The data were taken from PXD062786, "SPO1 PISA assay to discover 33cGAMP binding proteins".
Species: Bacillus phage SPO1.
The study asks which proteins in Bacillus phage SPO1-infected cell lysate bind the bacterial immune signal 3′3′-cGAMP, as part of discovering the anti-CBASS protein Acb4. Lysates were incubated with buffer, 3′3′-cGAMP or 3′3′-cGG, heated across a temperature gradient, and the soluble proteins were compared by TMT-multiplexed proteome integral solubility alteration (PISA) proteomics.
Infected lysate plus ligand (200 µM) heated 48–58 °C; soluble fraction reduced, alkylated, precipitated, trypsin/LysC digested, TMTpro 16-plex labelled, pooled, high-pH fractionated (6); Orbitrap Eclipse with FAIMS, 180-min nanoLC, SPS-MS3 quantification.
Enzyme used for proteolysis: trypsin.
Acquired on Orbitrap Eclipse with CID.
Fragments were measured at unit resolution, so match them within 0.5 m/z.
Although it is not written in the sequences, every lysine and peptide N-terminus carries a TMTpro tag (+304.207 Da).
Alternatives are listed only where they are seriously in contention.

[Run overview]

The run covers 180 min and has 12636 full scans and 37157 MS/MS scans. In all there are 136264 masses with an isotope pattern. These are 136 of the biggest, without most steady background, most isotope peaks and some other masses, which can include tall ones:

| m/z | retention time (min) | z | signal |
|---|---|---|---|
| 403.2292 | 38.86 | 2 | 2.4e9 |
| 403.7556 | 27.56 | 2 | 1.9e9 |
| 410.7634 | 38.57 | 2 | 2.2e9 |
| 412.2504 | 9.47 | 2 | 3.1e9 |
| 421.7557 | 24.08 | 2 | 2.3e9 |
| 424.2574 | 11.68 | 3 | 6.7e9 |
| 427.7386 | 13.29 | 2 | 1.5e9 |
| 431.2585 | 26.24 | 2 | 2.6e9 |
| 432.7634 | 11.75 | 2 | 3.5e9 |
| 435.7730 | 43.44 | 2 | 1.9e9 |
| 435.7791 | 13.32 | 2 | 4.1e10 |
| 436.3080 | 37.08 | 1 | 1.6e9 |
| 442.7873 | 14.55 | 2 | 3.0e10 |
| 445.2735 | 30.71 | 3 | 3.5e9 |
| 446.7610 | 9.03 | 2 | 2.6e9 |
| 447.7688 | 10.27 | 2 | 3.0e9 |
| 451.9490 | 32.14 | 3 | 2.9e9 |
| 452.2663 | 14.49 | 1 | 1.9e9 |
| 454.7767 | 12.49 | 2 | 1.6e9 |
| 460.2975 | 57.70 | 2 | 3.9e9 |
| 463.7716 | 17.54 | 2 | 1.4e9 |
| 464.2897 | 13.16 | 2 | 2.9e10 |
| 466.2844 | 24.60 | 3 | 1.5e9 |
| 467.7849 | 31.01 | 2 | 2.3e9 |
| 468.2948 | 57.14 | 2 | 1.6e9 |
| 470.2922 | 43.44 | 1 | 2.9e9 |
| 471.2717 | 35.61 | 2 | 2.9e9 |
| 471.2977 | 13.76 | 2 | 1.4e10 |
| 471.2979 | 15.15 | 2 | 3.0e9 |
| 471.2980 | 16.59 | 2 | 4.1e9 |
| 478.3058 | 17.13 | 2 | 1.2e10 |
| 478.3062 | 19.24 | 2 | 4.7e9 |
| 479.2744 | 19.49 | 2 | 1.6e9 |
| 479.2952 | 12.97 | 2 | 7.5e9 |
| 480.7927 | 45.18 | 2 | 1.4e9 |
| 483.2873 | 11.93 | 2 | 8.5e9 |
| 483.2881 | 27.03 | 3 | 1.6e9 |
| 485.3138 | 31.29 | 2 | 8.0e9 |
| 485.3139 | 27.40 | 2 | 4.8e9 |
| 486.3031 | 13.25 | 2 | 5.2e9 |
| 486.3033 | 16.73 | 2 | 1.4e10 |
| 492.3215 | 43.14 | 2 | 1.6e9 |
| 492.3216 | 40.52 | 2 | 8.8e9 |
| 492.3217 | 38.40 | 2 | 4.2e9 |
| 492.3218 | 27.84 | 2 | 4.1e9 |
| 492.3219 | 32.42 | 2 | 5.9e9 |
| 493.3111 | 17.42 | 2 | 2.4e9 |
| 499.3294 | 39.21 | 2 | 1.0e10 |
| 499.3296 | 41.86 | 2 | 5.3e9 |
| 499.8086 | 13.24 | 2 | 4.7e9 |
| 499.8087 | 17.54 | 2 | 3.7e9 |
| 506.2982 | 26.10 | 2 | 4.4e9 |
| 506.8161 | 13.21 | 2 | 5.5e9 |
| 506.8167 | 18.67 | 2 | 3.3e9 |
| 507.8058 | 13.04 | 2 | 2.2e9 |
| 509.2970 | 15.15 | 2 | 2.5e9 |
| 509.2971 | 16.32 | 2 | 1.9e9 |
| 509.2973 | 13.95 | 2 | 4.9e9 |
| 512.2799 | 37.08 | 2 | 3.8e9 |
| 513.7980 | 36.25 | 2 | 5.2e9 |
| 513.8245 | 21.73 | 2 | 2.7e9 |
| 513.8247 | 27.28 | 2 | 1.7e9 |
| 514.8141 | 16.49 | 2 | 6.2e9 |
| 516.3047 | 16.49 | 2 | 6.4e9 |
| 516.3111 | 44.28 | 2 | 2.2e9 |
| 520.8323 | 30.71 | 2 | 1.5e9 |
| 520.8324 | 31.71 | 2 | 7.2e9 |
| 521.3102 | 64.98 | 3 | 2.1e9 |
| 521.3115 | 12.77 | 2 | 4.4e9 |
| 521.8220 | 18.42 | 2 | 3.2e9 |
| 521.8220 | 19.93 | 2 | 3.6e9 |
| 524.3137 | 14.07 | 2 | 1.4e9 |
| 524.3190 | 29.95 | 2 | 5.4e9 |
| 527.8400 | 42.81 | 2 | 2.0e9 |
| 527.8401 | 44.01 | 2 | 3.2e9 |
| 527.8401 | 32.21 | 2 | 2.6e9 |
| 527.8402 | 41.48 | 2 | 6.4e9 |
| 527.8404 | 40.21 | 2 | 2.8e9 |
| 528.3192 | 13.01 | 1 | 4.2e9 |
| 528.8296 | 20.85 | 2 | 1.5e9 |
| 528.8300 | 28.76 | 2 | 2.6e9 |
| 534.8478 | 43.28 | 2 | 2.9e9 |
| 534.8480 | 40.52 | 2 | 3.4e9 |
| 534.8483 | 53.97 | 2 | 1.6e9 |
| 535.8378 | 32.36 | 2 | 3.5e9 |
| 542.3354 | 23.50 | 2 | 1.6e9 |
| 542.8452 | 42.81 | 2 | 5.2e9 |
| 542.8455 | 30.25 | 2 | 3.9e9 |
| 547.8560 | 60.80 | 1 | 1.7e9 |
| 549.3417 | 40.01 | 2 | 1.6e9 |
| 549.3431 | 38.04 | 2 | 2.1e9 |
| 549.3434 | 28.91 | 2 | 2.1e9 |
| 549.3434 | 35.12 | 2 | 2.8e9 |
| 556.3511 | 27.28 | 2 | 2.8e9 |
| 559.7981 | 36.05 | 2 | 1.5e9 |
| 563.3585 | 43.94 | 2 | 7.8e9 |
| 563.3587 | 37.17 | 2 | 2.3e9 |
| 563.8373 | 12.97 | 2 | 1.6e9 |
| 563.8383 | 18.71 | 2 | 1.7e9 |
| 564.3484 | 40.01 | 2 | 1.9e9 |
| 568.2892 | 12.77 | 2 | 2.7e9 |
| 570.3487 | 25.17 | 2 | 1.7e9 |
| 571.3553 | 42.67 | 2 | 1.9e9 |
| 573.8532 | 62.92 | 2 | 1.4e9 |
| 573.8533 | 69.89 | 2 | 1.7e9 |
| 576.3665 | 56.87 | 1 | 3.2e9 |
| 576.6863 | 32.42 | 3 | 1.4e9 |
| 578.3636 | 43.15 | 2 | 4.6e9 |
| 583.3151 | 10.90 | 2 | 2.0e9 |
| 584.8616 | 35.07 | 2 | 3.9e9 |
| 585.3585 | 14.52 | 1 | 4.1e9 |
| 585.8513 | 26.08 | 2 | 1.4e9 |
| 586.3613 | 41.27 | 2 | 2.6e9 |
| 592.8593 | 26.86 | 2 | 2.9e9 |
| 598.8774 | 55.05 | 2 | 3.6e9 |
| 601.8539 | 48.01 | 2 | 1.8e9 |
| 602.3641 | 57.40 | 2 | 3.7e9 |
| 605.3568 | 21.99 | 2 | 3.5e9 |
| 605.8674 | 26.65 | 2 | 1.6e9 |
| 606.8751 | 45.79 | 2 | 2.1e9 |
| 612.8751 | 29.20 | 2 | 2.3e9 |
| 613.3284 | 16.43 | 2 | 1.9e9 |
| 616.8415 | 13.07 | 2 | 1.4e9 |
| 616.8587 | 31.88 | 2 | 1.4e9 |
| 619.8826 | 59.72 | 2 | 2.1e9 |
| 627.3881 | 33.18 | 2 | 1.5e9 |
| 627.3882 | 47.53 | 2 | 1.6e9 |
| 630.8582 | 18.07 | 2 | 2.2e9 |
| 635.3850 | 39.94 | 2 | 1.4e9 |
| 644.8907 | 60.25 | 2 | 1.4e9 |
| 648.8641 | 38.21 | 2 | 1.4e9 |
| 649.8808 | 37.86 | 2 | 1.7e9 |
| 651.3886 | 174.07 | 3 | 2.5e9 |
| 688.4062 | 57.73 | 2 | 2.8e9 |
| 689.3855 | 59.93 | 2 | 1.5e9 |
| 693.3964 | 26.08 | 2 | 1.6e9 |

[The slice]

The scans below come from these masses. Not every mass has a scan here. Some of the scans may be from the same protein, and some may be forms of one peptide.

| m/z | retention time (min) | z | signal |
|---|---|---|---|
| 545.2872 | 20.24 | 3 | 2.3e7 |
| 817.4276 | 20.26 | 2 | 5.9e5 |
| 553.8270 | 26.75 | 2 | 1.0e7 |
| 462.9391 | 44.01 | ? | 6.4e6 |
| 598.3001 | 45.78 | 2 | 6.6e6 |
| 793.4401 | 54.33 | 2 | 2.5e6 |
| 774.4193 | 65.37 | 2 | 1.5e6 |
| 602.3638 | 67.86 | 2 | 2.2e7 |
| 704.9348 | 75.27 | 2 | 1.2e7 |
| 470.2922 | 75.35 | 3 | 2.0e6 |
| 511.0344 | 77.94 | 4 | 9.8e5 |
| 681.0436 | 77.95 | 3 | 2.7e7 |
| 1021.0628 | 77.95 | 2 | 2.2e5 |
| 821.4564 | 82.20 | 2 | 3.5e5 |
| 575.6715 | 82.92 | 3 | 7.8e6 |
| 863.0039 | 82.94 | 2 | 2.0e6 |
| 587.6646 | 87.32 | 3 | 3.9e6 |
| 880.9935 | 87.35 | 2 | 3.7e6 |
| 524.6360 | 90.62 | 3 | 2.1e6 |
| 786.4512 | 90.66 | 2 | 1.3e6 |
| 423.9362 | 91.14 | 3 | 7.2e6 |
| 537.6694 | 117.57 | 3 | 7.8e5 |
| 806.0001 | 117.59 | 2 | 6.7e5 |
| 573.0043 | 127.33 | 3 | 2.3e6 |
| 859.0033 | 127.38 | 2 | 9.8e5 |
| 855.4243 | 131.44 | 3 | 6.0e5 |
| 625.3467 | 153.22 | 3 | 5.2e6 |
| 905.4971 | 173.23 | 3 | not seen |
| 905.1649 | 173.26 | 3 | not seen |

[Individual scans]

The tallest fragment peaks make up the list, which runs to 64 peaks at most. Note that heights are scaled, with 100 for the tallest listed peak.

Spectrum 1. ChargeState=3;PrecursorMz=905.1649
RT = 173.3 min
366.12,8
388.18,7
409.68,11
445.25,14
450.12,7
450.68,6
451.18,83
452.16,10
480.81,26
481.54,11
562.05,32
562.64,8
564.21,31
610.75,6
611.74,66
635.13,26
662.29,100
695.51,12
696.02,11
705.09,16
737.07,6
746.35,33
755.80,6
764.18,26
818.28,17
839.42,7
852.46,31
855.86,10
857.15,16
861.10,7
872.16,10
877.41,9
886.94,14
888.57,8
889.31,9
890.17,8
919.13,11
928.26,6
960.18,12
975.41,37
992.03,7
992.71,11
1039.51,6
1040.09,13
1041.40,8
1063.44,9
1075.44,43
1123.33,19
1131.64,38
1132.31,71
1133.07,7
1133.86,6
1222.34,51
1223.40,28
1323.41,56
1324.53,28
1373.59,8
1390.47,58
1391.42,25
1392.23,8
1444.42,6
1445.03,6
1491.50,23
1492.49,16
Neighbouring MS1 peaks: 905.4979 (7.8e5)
Potential peptides:
#1 GGNTAIAAYVTPETADIEALK (very high)
Assigned peaks:
- y1, 451.18
- y2, 564.21
- y3, 635.13
- y4, 764.18
- y7, 1063.44
- y10, 1390.47
- y10(2+), 695.51
- y11, 1491.50
- y11(2+), 746.35
- b5, 705.09
- b6, 818.28
- b6(2+), 409.68
- b7, 889.31
- b8, 960.18
- b9, 1123.33
- b9(2+), 562.05
- b10, 1222.34
- b10(2+), 611.74
- b11, 1323.41
- b11(2+), 662.29
- b16(2+), 919.13
- b17(2+), 975.41
- b19(2+), 1075.44
- b20(2+), 1132.31
- y11-18(2+), 737.07
- b7-17, 872.16
- b15-18(2+), 852.46
- y13(2+) or y5, 877.41
- b18(2+) or y17(2+), 1040.09
- y1 isotope, 452.16
- b10 isotope, 1223.40
- b11 isotope, 1324.53
- y10 isotope, 1391.42
- y11 isotope, 1492.49

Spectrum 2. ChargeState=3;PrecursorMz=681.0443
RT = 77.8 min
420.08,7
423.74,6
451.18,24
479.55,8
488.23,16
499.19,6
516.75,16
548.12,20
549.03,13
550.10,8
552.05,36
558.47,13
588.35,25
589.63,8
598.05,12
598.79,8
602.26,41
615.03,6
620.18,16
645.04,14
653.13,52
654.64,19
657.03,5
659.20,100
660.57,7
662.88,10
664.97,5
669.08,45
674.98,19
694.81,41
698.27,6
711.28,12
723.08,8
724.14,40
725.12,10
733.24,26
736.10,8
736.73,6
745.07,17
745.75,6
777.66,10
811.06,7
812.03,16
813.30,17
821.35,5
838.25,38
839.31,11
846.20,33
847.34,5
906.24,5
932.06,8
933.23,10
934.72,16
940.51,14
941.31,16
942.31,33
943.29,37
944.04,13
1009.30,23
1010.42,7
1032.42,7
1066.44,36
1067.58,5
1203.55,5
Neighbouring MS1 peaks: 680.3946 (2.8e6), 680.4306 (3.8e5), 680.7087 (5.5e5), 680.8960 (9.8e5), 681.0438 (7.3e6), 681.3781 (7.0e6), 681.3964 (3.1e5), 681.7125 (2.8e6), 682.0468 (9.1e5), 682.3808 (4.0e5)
Potential peptides:
#1 DAEIIYGHNATTK (very high)
Assigned peaks:
- y1, 451.18
- y2, 552.05
- y3, 653.13
- y4, 724.14
- y5, 838.25
- y6(2+), 488.23
- y7, 1032.42
- y7(2+), 516.75
- y8(2+), 598.05
- y9(2+), 654.64
- y10(2+), 711.28
- b1, 420.08
- b3, 620.18
- b4, 733.24
- b5, 846.20
- b6, 1009.30
- b7, 1066.44
- b8, 1203.55
- b8(2+), 602.26
- b9(2+), 659.20
- b10(2+), 694.81
- b11(2+), 745.07
- prec-18(3+), 674.98
- y4 isotope, 725.12
- y5 isotope, 839.31
- b5 isotope, 847.34
- b6 isotope, 1010.42
- b7 isotope, 1067.58

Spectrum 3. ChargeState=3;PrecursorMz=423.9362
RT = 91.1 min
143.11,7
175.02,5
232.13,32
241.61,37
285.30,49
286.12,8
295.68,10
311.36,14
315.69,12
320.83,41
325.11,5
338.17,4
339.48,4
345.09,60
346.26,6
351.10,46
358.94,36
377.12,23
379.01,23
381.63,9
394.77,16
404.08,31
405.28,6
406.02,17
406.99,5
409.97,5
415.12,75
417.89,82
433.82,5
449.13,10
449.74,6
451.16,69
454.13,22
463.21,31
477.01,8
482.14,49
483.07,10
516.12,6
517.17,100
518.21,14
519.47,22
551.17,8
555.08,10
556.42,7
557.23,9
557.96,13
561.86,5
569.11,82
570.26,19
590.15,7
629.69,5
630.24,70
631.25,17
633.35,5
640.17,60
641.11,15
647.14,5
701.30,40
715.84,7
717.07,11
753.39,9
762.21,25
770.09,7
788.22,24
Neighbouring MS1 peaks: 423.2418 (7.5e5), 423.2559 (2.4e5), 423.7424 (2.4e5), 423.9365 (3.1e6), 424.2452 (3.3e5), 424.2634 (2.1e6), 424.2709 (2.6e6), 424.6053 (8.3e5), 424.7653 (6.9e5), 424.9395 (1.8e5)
Potential peptides:
#1 VLLASHLGR (very high)
Assigned peaks:
- y1, 175.02
- y2, 232.13
- y3, 345.09
- y4, 482.14
- y4(2+), 241.61
- y5, 569.11
- y5(2+), 285.30
- y6, 640.17
- y6(2+), 320.83
- y7, 753.39
- y7(2+), 377.12
- y8(2+), 433.82
- b1, 404.08
- b2, 517.17
- b3, 630.24
- b3(2+), 315.69
- b4, 701.30
- b4(2+), 351.10
- b5, 788.22
- b5(2+), 394.77
- b6(2+), 463.21
- y5-18, 551.17
- b6-18(2+), 454.13
- prec-18(3+), 417.89
- y4 isotope, 483.07
- b2 isotope, 518.21
- y5 isotope, 570.26
- b3 isotope, 631.25
- y6 isotope, 641.11

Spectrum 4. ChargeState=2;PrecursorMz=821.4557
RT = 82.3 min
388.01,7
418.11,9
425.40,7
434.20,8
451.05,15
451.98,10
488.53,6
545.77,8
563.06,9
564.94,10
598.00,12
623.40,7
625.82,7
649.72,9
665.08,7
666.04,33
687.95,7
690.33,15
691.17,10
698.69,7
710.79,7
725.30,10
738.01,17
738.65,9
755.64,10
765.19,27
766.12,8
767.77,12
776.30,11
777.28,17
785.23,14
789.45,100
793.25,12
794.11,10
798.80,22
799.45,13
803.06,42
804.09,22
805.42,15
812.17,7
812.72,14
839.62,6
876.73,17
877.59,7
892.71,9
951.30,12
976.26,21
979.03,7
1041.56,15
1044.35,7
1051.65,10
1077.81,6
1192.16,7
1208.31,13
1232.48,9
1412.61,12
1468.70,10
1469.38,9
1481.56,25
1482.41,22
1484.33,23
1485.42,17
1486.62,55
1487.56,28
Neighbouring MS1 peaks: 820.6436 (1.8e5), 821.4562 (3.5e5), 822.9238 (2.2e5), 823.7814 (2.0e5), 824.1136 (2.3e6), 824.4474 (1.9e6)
Potential peptides:
#1 EEQWVTNK (very high)
Assigned peaks:
- y1, 451.05
- y3, 666.04
- y4, 765.19
- y5, 951.30
- y7, 1208.31
- b2, 563.06
- b5, 976.26
- prec-18(2+), 812.17
- y4 isotope, 766.12

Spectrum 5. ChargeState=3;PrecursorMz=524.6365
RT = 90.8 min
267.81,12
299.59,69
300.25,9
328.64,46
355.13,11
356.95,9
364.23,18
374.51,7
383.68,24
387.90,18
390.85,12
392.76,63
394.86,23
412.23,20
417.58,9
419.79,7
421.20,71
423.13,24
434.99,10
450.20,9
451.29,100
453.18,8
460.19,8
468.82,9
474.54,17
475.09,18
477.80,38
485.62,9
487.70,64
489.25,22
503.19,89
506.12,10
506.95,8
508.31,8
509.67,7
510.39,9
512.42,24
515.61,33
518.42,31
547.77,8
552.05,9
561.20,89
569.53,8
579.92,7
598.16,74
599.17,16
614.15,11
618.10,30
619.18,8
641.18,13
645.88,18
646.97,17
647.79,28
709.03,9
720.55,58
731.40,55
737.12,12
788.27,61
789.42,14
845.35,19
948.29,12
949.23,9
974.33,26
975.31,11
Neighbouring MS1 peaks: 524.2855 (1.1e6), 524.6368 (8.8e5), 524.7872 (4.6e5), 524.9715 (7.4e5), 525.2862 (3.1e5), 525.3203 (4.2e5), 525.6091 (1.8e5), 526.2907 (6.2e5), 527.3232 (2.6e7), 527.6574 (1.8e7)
Potential peptides:
#1 AIELGGEM[Oxidation]K (very high)
Assigned peaks:
- y1, 451.29
- y2, 598.16
- y2(2+), 299.59
- y3(2+), 364.23
- y4(2+), 392.76
- y5(2+), 421.20
- y6(2+), 477.80
- b2, 489.25
- b3, 618.10
- b4, 731.40
- b5, 788.27
- b5(2+), 394.86
- b6, 845.35
- b6(2+), 423.13
- b7, 974.33
- b7(2+), 487.70
- b8(2+), 561.20
- prec-18(3+), 518.42
- y2 isotope, 599.17
- b3 isotope, 619.18
- b5 isotope, 789.42
- b7 isotope, 975.31

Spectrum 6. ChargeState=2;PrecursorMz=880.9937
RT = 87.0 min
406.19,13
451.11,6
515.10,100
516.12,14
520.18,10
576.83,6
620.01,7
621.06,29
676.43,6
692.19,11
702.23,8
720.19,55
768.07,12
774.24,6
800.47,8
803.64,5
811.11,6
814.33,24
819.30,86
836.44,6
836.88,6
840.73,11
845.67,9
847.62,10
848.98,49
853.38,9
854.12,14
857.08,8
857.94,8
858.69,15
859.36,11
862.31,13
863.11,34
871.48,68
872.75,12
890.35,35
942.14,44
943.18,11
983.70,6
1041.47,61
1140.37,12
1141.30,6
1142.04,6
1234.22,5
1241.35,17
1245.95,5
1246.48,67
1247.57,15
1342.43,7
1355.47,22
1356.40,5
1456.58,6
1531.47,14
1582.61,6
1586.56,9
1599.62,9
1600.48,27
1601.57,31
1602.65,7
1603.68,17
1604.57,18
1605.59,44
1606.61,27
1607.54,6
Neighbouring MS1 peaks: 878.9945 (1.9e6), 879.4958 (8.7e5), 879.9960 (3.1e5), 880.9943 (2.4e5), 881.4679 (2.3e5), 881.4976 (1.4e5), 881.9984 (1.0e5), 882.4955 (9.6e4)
Potential peptides:
#1 TNTVVAPGSDAGVLR (very high)
Assigned peaks:
- y5, 515.10
- y8, 774.24
- y10, 942.14
- y11, 1041.47
- y12, 1140.37
- y13, 1241.35
- y14, 1355.47
- b1, 406.19
- b2, 520.18
- b3, 621.06
- b4, 720.19
- b5, 819.30
- b6, 890.35
- b10, 1246.48
- b14, 1586.56
- b4-18, 702.23
- b13-17, 1456.58
- a4, 692.19
- a6, 862.31
- y5 isotope, 516.12
- y10 isotope, 943.18
- y12 isotope, 1141.30
- b10 isotope, 1247.57

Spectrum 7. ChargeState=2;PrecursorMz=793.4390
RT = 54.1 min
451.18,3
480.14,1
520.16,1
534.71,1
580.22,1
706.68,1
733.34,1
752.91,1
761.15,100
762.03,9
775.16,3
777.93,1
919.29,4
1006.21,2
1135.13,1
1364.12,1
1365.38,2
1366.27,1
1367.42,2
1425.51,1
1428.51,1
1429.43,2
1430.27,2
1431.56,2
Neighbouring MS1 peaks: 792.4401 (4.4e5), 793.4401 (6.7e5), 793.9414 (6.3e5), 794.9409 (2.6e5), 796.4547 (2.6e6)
Potential peptides:
#1 SQM[Oxidation]PLEEK (moderate)
Assigned peaks:
- y1, 451.18
- y2, 580.22
- y5, 919.29
- b6, 1006.21

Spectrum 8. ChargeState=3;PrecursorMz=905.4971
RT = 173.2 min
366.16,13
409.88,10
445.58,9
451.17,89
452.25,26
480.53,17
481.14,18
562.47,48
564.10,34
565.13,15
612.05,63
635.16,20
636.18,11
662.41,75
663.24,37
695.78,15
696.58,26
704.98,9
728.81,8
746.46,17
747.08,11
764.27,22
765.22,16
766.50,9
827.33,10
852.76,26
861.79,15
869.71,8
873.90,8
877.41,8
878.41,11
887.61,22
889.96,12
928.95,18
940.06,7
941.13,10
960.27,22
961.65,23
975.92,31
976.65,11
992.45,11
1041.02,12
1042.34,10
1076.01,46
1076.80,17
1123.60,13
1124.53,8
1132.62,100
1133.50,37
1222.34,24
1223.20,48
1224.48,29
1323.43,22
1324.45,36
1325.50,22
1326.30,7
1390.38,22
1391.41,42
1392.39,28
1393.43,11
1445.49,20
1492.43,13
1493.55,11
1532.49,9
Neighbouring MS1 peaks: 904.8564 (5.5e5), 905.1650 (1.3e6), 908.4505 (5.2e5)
Potential peptides: unknown

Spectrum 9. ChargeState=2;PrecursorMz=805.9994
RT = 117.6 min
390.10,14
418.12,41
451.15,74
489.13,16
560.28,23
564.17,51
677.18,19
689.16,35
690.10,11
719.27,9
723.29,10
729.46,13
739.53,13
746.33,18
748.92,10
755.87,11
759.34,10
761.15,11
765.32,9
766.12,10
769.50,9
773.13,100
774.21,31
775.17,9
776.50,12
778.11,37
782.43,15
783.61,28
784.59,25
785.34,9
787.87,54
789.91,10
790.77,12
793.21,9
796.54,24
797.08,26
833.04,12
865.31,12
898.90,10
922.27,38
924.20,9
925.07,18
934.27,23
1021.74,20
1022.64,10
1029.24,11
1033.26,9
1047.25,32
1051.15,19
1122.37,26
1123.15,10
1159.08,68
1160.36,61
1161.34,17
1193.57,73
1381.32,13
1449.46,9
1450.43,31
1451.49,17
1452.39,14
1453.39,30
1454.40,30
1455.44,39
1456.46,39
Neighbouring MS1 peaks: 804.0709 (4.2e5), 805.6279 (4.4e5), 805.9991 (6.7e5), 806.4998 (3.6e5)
Potential peptides:
#1 IAAEGSTLIK (very high)
Assigned peaks:
- y1, 451.15
- y2, 564.17
- y3, 677.18
- y4, 778.11
- y5, 865.31
- y6, 922.27
- y8, 1122.37
- y9, 1193.57
- b1, 418.12
- b2, 489.13
- b3, 560.28
- b4, 689.16
- b5, 746.33
- b7, 934.27
- b8, 1047.25
- b9, 1160.36
- b8-18, 1029.24
- a1, 390.10
- prec-18(2+), 797.08
- b4 isotope, 690.10
- b9 isotope, 1161.34

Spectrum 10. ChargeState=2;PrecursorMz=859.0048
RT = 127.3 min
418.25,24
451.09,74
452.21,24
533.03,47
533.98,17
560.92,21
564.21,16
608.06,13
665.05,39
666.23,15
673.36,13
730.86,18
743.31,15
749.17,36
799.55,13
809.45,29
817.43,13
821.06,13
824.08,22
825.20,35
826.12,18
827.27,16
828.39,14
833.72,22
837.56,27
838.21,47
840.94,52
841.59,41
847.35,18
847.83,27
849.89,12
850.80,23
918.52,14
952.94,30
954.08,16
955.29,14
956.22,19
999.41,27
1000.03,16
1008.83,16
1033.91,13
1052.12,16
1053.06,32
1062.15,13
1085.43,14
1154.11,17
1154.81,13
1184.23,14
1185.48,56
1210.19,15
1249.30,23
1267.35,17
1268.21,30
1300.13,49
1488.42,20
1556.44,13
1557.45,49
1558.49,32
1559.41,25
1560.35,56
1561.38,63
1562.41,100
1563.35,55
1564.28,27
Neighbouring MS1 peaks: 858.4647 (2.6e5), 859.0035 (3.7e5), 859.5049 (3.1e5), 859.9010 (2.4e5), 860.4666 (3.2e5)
Potential peptides:
#1 IDYQEVTLK (high)
Assigned peaks:
- y1, 451.09
- y2, 564.21
- y3, 665.05
- b1, 418.25
- b2, 533.03
- b4, 824.08
- prec-18(2+), 849.89
- y1 isotope, 452.21
- b2 isotope, 533.98
- y3 isotope, 666.23

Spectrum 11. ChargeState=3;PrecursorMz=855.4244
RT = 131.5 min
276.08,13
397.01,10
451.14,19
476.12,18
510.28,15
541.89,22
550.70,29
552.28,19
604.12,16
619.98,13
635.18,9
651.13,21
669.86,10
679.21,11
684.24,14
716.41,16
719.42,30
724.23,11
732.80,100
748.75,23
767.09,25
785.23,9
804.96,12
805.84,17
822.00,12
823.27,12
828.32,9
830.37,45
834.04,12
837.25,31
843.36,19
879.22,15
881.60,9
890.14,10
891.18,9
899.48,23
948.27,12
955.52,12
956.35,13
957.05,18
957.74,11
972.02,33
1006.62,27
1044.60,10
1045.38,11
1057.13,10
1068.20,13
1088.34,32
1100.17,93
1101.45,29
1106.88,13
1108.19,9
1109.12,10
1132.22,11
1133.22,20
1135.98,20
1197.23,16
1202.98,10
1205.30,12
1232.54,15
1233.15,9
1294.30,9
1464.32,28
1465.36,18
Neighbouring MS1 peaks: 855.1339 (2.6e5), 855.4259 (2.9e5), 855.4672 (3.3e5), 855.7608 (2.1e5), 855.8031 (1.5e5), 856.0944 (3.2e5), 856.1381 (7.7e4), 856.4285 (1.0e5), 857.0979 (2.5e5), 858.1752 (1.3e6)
Potential peptides:
#1 AYDM[Oxidation]NGQPGLELTSYQSLTR (very high)
Assigned peaks:
- y2, 276.08
- y4, 476.12
- y5, 604.12
- y6, 767.09
- y9, 1068.20
- y13, 1464.32
- y13(2+), 732.80
- b7, 1100.17
- b11(2+), 748.75
- b14(2+), 899.48
- b16(2+), 1044.60
- b17(2+), 1088.34
- y7-17, 837.25
- b14-18(2+), 890.14
- b18-18(2+), 1135.98
- y12(2+) or b10(2+), 684.24
- b6 or b15-18(2+), 972.02
- b8 or y10, 1197.23
- y13 isotope, 1465.36

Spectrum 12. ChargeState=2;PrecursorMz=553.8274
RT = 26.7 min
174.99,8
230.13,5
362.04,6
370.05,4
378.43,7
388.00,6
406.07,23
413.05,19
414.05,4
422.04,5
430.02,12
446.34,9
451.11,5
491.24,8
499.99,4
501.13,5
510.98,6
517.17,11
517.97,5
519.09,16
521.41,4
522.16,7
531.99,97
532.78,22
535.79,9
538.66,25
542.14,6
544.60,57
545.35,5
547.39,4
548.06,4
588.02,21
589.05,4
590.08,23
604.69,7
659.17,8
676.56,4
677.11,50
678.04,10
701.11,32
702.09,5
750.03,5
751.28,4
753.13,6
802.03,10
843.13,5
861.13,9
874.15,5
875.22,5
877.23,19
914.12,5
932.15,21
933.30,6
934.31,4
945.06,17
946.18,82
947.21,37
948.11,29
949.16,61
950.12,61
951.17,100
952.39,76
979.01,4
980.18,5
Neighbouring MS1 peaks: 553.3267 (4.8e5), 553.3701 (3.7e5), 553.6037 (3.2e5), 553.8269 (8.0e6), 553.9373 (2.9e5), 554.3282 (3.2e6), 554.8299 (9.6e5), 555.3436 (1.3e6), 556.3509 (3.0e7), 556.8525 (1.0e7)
Potential peptides:
#1 TIASPSAR (very high)
Assigned peaks:
- y1, 174.99
- y4, 430.02
- y5, 517.17
- y6, 588.02
- y7, 701.11
- b1, 406.07
- b2, 519.09
- b3, 590.08
- b4, 677.11
- b6, 861.13
- b7, 932.15
- y4-17, 413.05
- y5-17, 499.99
- b2-18, 501.13
- b4-18, 659.17
- b6-18, 843.13
- b7-18, 914.12
- a2, 491.24
- prec-18(2+), 544.60
- y4-17 isotope, 414.05
- y5 isotope, 517.97
- y6 isotope, 589.05
- b4 isotope, 678.04
- y7 isotope, 702.09
- b7 isotope, 933.30

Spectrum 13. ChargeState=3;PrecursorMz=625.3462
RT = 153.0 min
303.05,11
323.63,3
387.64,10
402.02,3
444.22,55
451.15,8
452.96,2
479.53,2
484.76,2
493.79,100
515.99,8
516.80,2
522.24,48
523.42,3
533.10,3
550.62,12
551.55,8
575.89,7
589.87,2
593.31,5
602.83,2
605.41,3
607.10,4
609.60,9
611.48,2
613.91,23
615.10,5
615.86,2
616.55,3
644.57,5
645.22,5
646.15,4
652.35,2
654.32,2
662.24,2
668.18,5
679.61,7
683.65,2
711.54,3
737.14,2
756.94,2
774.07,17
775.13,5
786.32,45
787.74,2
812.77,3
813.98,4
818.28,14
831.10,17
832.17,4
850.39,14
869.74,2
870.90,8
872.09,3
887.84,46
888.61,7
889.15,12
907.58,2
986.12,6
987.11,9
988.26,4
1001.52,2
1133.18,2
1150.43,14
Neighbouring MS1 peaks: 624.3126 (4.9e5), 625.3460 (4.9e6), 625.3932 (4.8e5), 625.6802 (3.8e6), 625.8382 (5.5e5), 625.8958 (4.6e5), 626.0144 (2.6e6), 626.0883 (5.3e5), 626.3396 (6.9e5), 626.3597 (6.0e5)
Potential peptides:
#1 DILQLVGGEENVQR (very high)
Assigned peaks:
- y2, 303.05
- y3, 402.02
- y4, 515.99
- y5, 645.22
- y6, 774.07
- y7, 831.10
- y9, 987.11
- b2, 533.10
- b7(2+), 522.24
- b10(2+), 679.61
- b12(2+), 786.32
- b13(2+), 850.39
- y6(2+) or b4(2+), 387.64
- y8(2+) or b5(2+), 444.22
- y9(2+) or b6(2+), 493.79
- y10(2+) or b8(2+), 550.62
- y4 isotope, 516.80
- y6 isotope, 775.13
- y7 isotope, 832.17
- y9 isotope, 988.26

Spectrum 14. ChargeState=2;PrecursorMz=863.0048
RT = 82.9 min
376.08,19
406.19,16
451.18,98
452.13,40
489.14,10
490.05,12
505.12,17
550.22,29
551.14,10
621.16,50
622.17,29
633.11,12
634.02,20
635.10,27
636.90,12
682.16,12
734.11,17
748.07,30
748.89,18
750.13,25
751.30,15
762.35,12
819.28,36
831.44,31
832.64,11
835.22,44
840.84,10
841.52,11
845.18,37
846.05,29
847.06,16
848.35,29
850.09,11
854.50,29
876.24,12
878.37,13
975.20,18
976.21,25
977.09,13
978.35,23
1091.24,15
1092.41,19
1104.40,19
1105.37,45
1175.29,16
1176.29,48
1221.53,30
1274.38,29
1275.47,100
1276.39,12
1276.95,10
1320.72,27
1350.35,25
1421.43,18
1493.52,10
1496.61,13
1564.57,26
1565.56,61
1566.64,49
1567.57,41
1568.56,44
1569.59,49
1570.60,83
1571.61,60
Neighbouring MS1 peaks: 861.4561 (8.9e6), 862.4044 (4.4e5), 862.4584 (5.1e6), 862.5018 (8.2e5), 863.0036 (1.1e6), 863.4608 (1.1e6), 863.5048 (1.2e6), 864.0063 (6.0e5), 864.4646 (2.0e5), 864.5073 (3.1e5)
Potential peptides:
#1 TVENVQEAVK (very high)
Assigned peaks:
- y1, 451.18
- y2, 550.22
- y3, 621.16
- y4, 750.13
- y5, 878.37
- y6(2+), 489.14
- y7, 1091.24
- b1, 406.19
- b2, 505.12
- b3, 634.02
- b4, 748.07
- b6, 975.20
- b7, 1104.40
- b8, 1175.29
- b9, 1274.38
- y1 isotope, 452.13
- y2 isotope, 551.14
- b4 isotope, 748.89
- y4 isotope, 751.30

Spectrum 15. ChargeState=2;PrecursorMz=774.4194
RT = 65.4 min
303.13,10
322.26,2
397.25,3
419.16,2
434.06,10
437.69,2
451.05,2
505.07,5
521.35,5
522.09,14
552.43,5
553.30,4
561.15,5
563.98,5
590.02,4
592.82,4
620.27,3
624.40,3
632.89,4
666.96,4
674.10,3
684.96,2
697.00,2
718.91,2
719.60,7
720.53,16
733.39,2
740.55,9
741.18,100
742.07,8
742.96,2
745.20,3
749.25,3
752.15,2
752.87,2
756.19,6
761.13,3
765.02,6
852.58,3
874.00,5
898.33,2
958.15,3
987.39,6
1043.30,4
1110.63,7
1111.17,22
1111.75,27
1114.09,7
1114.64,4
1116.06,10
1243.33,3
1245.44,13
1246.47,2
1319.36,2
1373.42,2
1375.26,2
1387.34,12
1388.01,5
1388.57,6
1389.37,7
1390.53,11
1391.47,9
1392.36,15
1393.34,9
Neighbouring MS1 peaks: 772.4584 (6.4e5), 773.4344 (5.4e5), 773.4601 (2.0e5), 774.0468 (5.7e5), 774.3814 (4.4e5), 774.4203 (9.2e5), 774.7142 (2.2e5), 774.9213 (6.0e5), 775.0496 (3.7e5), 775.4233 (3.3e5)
Potential peptides:
#1 EAQQLIEEQR (very high)
Assigned peaks:
- y2, 303.13
- y4, 561.15
- y5, 674.10
- y8, 1043.30
- y8(2+), 522.09
- b1, 434.06
- b2, 505.07
- b4, 761.13
- b6, 987.39
- b8, 1245.44
- b9, 1373.42
- y7-17, 898.33
- a4, 733.39
- b8 isotope, 1246.47

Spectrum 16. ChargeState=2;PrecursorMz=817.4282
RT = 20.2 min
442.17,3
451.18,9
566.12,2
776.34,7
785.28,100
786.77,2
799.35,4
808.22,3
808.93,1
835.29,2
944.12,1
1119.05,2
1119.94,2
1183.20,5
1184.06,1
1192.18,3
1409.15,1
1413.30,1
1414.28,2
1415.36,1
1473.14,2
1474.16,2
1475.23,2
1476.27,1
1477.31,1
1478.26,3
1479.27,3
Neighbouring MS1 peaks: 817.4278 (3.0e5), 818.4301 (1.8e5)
Potential peptides:
#1 HTM[Oxidation]NTYDK (high)
Assigned peaks:
- y1, 451.18
- y2, 566.12
- y7, 1192.18
- b1, 442.17
- b7, 1183.20
- a4, 776.34
- prec-18(2+), 808.22
- b7 isotope, 1184.06

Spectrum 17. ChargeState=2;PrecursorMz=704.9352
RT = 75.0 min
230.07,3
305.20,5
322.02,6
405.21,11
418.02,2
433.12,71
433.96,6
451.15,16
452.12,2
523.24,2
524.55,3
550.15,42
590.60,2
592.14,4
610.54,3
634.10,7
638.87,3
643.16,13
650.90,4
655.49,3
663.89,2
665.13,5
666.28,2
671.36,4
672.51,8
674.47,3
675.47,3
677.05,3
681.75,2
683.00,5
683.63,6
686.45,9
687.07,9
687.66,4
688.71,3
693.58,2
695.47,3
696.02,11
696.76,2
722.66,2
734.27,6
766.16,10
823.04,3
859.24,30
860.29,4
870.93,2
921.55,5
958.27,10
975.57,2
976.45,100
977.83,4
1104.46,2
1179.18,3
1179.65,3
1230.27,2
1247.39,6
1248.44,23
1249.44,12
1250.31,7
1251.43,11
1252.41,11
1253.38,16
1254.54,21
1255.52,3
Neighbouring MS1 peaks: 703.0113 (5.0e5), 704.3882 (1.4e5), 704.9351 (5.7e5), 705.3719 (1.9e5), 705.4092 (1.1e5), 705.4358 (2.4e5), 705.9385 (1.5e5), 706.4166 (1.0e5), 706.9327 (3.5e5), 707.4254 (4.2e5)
Potential peptides:
#1 QPITDVK (high)
Assigned peaks:
- y1, 451.15
- y2, 550.15
- y3, 665.13
- y4, 766.16
- y6, 976.45
- b3, 643.16
- b5, 859.24
- b6, 958.27
- a1, 405.21
- b1 or y1-18, 433.12
- prec-18(2+), 696.02
- y1 isotope, 452.12
- y3 isotope, 666.28
- b5 isotope, 860.29

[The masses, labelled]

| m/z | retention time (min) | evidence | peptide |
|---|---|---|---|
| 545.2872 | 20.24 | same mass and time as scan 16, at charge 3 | HTM[Oxidation]NTYDK |
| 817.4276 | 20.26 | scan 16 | HTM[Oxidation]NTYDK |
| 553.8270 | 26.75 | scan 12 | TIASPSAR |
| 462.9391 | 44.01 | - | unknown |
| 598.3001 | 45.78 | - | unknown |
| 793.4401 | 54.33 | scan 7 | SQM[Oxidation]PLEEK (uncertain) |
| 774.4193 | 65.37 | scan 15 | EAQQLIEEQR |
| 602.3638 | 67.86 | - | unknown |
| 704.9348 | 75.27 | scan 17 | QPITDVK |
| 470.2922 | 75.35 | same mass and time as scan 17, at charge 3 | QPITDVK |
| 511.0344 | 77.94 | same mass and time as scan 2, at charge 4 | DAEIIYGHNATTK |
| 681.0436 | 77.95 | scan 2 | DAEIIYGHNATTK |
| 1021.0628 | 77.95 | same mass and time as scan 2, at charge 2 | DAEIIYGHNATTK |
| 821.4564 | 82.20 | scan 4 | EEQWVTNK |
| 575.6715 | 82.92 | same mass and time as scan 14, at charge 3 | TVENVQEAVK |
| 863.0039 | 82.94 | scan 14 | TVENVQEAVK |
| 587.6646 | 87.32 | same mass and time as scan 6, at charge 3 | TNTVVAPGSDAGVLR |
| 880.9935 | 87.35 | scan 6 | TNTVVAPGSDAGVLR |
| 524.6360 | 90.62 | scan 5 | AIELGGEM[Oxidation]K |
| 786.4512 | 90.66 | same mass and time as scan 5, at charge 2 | AIELGGEM[Oxidation]K |
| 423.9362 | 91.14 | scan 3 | VLLASHLGR |
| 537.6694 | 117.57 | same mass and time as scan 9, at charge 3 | IAAEGSTLIK |
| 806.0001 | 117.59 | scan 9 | IAAEGSTLIK |
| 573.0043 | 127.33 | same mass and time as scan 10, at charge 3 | IDYQEVTLK |
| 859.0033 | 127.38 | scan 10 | IDYQEVTLK |
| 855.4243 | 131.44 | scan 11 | AYDM[Oxidation]NGQPGLELTSYQSLTR |
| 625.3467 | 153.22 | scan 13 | DILQLVGGEENVQR |
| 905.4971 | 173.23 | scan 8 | unknown |
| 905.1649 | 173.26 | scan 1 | GGNTAIAAYVTPETADIEALK |